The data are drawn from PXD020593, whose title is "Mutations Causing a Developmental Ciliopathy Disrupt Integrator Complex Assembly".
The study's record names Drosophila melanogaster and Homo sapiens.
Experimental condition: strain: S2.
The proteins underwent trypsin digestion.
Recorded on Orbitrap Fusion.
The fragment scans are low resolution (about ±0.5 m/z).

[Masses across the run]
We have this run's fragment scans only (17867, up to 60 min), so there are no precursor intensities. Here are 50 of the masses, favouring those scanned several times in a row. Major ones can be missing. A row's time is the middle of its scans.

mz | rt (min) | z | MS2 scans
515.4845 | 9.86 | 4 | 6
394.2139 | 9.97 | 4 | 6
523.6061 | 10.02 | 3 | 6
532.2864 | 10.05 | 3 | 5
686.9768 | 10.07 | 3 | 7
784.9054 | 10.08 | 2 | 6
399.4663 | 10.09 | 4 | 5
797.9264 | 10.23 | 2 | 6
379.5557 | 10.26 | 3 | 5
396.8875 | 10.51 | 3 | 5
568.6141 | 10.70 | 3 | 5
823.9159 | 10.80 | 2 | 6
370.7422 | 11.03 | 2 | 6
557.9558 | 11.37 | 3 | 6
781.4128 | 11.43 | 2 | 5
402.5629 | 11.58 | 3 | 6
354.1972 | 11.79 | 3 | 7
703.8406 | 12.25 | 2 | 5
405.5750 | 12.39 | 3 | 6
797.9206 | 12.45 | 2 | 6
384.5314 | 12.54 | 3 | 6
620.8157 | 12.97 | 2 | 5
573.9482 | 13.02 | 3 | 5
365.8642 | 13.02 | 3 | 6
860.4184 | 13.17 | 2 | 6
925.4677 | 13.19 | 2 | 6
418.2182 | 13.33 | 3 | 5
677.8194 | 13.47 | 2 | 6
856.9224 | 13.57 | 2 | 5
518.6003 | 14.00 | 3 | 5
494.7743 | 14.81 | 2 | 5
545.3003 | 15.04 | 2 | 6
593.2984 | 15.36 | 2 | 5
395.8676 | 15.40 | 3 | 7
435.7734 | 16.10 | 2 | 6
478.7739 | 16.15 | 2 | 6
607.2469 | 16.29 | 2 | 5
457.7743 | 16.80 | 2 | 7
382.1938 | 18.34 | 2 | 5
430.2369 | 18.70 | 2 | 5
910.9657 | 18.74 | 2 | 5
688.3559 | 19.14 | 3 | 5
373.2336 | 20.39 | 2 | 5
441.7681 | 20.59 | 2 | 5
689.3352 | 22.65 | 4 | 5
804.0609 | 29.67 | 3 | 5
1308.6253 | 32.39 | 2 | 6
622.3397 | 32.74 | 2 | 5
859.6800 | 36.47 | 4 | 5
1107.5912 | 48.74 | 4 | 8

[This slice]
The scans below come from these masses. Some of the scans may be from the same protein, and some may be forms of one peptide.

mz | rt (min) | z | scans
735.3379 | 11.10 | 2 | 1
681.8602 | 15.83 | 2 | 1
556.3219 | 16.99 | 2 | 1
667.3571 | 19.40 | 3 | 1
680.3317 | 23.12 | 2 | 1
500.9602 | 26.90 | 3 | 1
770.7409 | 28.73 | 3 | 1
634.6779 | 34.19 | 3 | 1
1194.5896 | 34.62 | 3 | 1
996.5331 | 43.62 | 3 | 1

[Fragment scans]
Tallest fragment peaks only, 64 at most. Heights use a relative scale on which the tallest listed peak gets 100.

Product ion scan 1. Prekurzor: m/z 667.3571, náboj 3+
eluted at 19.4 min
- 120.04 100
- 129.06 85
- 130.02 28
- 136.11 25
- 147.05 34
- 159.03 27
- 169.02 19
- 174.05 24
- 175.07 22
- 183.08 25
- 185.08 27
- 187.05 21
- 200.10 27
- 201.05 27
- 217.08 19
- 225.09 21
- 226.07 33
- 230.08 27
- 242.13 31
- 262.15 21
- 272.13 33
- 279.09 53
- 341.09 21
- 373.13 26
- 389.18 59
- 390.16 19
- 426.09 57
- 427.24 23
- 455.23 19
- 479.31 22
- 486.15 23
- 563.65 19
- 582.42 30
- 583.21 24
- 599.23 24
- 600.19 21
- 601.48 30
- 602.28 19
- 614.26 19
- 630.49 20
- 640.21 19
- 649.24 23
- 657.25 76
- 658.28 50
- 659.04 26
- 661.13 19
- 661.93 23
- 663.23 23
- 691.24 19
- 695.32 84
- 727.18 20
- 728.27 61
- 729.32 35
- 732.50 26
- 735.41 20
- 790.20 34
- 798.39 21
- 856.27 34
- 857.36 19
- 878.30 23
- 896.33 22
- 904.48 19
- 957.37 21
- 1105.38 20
Peptide call: EGSLNKPAVFTQAGNITPR, 0.99
Source protein: Cell division cycle protein 27 homolog (Cdc27, Q9VS37)
Fragment matches: 120.04 immonium F; 159.03 a2; 169.02 b2-H2O; 187.05 b2; 272.13 y2; 373.13 y3; 479.31 y9++; 486.15 y4; 563.65 b11-H2O++; 640.21 y6-NH3; 657.25 y6; 663.23 b13-H2O++; 728.27 y7; 729.32 y7 13C; 856.27 y8; 857.36 y8 13C; 896.33 b9; 904.48 b18-H2O++; 957.37 y9

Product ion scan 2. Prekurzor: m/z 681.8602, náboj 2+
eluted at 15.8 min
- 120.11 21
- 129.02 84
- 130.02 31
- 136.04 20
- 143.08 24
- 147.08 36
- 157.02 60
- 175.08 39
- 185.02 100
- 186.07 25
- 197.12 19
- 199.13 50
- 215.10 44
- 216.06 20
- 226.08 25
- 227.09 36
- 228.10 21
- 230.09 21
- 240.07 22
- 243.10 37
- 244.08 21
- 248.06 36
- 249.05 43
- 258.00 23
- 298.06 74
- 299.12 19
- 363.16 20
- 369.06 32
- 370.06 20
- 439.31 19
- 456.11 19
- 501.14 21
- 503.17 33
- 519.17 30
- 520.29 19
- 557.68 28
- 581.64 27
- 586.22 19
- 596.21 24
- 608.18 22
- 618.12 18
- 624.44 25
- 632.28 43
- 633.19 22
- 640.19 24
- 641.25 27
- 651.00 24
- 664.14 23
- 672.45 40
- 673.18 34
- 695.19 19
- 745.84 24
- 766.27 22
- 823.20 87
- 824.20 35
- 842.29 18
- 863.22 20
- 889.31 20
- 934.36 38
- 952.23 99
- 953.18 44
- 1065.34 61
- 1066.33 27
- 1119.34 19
Peptide call: AIIIEGGTSTGDTK, 0.99
Source protein: Eukaryotic translation initiation factor 4 gamma 2 (dNAT1, Q5KTT4)
Fragment matches: 129.02 y1-H2O; 147.08 y1; 157.02 a2; 185.02 b2; 230.09 y2-H2O; 248.06 y2; 298.06 b3; 363.16 y3; 608.18 y6; 672.45 p-H2O++; 766.27 y8; 823.20 y9; 824.20 y9 13C; 842.29 b9; 952.23 y10; 953.18 y10 13C; 1065.34 y11; 1066.33 y11 13C

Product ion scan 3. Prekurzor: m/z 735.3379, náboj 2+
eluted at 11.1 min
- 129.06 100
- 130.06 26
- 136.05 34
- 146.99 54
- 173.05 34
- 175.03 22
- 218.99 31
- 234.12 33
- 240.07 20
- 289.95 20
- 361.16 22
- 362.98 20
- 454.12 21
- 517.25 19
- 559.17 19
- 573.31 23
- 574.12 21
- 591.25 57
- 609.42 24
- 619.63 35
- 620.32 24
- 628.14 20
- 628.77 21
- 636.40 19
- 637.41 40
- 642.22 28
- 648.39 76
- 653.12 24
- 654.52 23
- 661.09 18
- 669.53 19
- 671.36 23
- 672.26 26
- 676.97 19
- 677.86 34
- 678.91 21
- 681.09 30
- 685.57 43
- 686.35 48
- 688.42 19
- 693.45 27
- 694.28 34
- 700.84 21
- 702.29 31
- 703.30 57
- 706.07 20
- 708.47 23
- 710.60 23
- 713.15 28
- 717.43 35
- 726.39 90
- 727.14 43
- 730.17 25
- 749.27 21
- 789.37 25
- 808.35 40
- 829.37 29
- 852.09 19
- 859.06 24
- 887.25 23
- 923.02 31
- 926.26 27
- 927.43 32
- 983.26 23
Peptide call: SSGGPTGHFSTGYSK, 0.99
Source protein: Eukaryotic translation initiation factor 4 gamma 2 (dNAT1, Q5KTT4)
Fragment matches: 129.06 y1-H2O; 136.05 immonium Y; 146.99 y1 or a2; 175.03 b2; 234.12 y2; 454.12 y4; 591.25 y11++; 619.63 y12++; 642.22 y6; 648.39 y13++; 681.09 b8; 726.39 p-H2O++; 789.37 y7; 926.26 y8; 983.26 y9

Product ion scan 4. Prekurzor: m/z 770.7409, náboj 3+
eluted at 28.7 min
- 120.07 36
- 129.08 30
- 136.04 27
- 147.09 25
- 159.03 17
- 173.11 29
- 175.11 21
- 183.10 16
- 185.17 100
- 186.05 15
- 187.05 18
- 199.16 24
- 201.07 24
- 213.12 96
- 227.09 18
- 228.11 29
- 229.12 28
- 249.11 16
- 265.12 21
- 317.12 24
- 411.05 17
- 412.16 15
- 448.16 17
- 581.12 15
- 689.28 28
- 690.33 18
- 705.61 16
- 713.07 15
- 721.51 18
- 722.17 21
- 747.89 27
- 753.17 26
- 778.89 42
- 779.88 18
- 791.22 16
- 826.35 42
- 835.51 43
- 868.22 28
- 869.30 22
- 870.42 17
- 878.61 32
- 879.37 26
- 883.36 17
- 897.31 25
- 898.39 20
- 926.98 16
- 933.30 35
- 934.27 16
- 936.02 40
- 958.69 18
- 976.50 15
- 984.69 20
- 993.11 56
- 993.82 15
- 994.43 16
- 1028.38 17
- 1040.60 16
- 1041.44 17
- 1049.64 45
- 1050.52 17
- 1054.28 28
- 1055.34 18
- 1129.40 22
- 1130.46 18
Peptide call: VLLNNSLNNAQTMAHQLMGLK, 0.99
Source protein: Cell division cycle protein 27 homolog (Cdc27, Q9VS37)
Fragment matches: 129.08 y1-H2O; 147.09 y1; 159.03 y3++; 185.17 a2; 213.12 b2; 317.12 y3; 448.16 y4; 689.28 y6; 778.89 y14++; 826.35 y7; 835.51 y15++; 868.22 b8; 878.61 y16++; 897.31 y8; 936.02 y17++; 993.11 y18++; 1028.38 y9; 1049.64 y19++; 1129.40 y10; 1130.46 y10 13C

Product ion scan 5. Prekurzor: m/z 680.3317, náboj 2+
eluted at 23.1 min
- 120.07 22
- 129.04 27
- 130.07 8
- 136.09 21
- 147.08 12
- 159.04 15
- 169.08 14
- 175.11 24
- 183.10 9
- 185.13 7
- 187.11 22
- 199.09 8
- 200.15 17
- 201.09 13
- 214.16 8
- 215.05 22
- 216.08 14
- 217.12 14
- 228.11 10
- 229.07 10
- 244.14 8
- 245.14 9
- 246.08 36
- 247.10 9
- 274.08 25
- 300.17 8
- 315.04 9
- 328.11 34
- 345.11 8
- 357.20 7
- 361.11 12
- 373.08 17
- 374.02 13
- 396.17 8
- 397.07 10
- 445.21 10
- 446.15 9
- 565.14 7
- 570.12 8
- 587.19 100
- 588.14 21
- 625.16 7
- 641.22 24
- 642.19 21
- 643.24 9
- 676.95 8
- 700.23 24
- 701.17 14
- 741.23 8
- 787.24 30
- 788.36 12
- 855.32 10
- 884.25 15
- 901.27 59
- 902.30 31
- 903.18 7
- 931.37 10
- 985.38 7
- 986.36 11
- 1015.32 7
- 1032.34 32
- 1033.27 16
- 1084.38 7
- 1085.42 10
Peptide call: VDLMNSLPEADR, 0.95
Source protein: Eukaryotic translation initiation factor 4 gamma 2 (dNAT1, Q5KTT4)
Fragment matches: 175.11 y1; 187.11 a2; 215.05 b2; 300.17 a3; 328.11 b3; 361.11 y3; 570.12 y5-NH3; 587.19 y5; 588.14 y5 13C; 700.23 y6; 701.17 y6 13C; 787.24 y7; 788.36 y7 13C; 901.27 y8; 902.30 y8 13C; 1015.32 y9-NH3; 1032.34 y9; 1033.27 y9 13C

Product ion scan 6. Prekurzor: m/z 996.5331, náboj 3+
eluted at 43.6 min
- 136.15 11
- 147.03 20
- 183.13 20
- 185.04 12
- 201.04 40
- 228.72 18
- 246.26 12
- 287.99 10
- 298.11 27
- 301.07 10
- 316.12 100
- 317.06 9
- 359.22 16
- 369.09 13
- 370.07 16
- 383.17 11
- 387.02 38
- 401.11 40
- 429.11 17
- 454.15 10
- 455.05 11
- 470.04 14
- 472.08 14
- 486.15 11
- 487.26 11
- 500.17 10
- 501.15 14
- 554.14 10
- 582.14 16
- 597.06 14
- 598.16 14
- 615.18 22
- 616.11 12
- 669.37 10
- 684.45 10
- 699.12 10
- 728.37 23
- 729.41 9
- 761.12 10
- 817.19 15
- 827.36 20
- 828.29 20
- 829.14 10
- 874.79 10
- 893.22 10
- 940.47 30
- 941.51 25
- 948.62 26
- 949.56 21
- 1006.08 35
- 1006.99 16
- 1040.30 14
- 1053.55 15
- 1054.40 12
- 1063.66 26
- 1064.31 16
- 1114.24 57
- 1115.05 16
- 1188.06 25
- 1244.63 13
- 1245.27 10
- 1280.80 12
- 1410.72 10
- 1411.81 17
Peptide call: LSDIANFTDN[Deamidated]GQHYPLFLLVLQQLVK, 0.90
Source protein: Eukaryotic translation initiation factor 4 gamma 2 (dNAT1, Q5KTT4)
Fragment matches: 147.03 y1; 201.04 b2; 287.99 a3; 298.11 b3-H2O; 316.12 b3; 359.22 y3; 401.11 a4; 429.11 b4; 487.26 y4; 500.17 b5; 615.18 y5; 728.37 y6; 729.41 y6 13C; 827.36 y7; 940.47 y8; 948.62 y16++; 1006.08 y17++; 1053.55 y9; 1054.40 y9 13C; 1063.66 y18++; 1114.24 y19++; 1188.06 y20++; 1244.63 y21++; 1410.72 y12

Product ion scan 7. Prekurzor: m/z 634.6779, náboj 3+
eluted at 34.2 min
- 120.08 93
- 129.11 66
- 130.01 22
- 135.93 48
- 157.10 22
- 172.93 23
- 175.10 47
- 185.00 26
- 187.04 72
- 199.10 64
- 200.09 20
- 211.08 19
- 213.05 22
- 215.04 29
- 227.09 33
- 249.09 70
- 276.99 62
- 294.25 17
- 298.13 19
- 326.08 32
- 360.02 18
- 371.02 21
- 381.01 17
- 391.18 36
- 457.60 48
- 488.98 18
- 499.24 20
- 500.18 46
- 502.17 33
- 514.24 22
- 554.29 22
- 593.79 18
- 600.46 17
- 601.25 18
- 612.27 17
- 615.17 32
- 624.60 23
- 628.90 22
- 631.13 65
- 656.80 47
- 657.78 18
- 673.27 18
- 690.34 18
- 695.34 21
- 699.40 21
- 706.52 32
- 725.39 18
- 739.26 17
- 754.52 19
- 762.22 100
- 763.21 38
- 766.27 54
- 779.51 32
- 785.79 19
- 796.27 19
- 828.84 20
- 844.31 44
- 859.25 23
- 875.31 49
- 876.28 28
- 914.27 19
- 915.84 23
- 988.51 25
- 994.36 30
Peptide call: ALKDVC[Carbamidomethyl]INLLMEVLDR, 0.99
Source protein: Eukaryotic translation initiation factor 4 gamma 2 (dNAT1, Q5KTT4)
Fragment matches: 157.10 b3++ or a2; 175.10 y1; 185.00 b2; 457.60 b8++; 499.24 a5; 502.17 y4; 514.24 b9++; 631.13 y5; 762.22 y6; 763.21 y6 13C; 859.25 y14++; 875.31 y7; 876.28 y7 13C; 914.27 b8; 915.84 y15++; 988.51 y8

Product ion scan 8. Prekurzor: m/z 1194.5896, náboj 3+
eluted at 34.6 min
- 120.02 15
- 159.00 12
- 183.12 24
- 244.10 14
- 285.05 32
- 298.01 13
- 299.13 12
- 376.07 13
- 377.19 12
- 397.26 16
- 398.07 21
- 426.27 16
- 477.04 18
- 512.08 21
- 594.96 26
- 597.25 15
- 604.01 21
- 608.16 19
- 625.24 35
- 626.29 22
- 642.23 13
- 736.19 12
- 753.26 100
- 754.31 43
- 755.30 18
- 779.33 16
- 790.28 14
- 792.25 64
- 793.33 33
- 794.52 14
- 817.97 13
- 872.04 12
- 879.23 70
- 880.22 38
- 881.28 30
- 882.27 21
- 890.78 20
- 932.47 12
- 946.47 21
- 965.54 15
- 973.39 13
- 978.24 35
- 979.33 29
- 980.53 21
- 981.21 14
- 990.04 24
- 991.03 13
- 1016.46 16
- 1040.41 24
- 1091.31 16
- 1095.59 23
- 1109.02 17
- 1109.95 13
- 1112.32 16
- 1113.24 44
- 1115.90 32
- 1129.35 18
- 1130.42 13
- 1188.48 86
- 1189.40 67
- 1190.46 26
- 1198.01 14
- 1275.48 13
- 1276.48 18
Peptide call: FHLNIQPGGYNDMFSGLSVTGASPIVSPFATSNR, 0.99
Source protein: Eukaryotic translation initiation factor 4 gamma 2 (dNAT1, Q5KTT4)
Fragment matches: 120.02 immonium F; 285.05 b2; 376.07 y3; 398.07 b3; 477.04 y4; 512.08 b4; 597.25 a5; 608.16 b5-NH3; 625.24 b5; 753.26 b6; 754.31 b6 13C; 792.25 y7; 793.33 y7 13C; 817.97 b14++; 879.23 y8; 880.22 y8 13C; 946.47 b17++; 965.54 y20-H2O++; 978.24 y9; 990.04 b18++; 1091.31 y10; 1113.24 y22++; 1188.48 y11; 1189.40 y11 13C; 1198.01 b23++; 1275.48 y12

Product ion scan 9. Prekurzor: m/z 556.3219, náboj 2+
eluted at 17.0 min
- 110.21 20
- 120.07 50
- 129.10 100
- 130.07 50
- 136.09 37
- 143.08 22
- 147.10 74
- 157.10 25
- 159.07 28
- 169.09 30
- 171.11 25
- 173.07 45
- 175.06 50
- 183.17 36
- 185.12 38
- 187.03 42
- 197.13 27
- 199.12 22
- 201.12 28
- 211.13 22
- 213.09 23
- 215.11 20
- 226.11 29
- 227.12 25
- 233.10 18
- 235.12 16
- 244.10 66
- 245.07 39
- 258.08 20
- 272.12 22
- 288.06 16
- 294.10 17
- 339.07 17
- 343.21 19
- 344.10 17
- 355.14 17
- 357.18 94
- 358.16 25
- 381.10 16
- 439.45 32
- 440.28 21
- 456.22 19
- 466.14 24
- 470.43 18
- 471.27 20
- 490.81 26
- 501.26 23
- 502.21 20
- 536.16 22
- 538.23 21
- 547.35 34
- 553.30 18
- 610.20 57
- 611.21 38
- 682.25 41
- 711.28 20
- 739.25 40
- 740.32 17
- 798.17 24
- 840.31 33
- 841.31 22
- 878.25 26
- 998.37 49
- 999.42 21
Peptide call: LGTTEGPVPIK, 0.95
Source protein: Eukaryotic translation initiation factor 4 gamma 2 (dNAT1, Q5KTT4)
Fragment matches: 143.08 a2; 147.10 y1; 171.11 b2; 244.10 a3; 272.12 b3; 339.07 y3-H2O; 355.14 b4-H2O; 357.18 y3; 358.16 y3 13C; 456.22 y4; 471.27 y9++; 536.16 y5-NH3; 547.35 p-H2O++; 553.30 y5; 610.20 y6; 739.25 y7; 740.32 y7 13C; 840.31 y8; 841.31 y8 13C; 998.37 y10; 999.42 y10 13C

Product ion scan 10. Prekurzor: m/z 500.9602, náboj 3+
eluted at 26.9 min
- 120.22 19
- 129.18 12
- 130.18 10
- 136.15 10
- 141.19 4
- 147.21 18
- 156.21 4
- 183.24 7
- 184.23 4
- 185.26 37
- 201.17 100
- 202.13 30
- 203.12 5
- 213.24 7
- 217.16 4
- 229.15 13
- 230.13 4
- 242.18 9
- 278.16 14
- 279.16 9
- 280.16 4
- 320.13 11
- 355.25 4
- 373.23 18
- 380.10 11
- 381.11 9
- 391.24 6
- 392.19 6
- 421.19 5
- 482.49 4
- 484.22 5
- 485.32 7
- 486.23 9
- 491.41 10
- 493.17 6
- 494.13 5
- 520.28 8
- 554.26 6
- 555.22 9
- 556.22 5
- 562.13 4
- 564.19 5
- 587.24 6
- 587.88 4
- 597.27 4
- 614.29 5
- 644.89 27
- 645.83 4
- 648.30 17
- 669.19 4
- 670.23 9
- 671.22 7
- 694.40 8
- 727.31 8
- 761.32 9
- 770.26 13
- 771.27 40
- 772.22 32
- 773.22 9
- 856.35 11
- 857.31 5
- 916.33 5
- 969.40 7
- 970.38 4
Peptide call: LVDGFLELKLPEK, 0.99
Source protein: Eukaryotic translation initiation factor 4 gamma 2 (dNAT1, Q5KTT4)
Fragment matches: 120.22 immonium F; 147.21 y1; 185.26 a2; 213.24 b2; 373.23 y3; 485.32 y8++; 486.23 y4; 587.24 y10++; 597.27 y5-NH3; 614.29 y5; 644.89 y11++; 694.40 y12++; 727.31 y6; 856.35 y7; 857.31 y7 13C; 969.40 y8; 970.38 y8 13C

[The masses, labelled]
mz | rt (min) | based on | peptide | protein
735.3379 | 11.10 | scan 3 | SSGGPTGHFSTGYSK | dNAT1
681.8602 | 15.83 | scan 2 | AIIIEGGTSTGDTK | dNAT1
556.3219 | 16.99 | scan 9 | LGTTEGPVPIK | dNAT1
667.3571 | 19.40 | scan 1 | EGSLNKPAVFTQAGNITPR | Cdc27
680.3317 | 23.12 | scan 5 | VDLMNSLPEADR | dNAT1
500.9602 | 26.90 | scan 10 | LVDGFLELKLPEK | dNAT1
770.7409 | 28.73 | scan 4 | VLLNNSLNNAQTMAHQLMGLK | Cdc27
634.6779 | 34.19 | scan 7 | ALKDVC[Carbamidomethyl]INLLMEVLDR | dNAT1
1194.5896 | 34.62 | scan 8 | FHLNIQPGGYNDMFSGLSVTGASPIVSPFATSNR | dNAT1
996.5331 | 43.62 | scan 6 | LSDIANFTDN[Deamidated]GQHYPLFLLVLQQLVK | dNAT1

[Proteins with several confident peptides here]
- Scans 1 and 4: 2 peptides of Cell division cycle protein 27 homolog (Cdc27, Q9VS37). These scans cover residues 383-401 and 512-532 of its 900 residues.
- Scans 2, 3, 5, 6, 7, 8, 9 and 10: 8 peptides of Eukaryotic translation initiation factor 4 gamma 2 (dNAT1, Q5KTT4). These scans cover residues 81-94, 228-242, 787-797, 832-865, 1186-1214, 1282-1307 and 1323-1334 of its 1526 residues.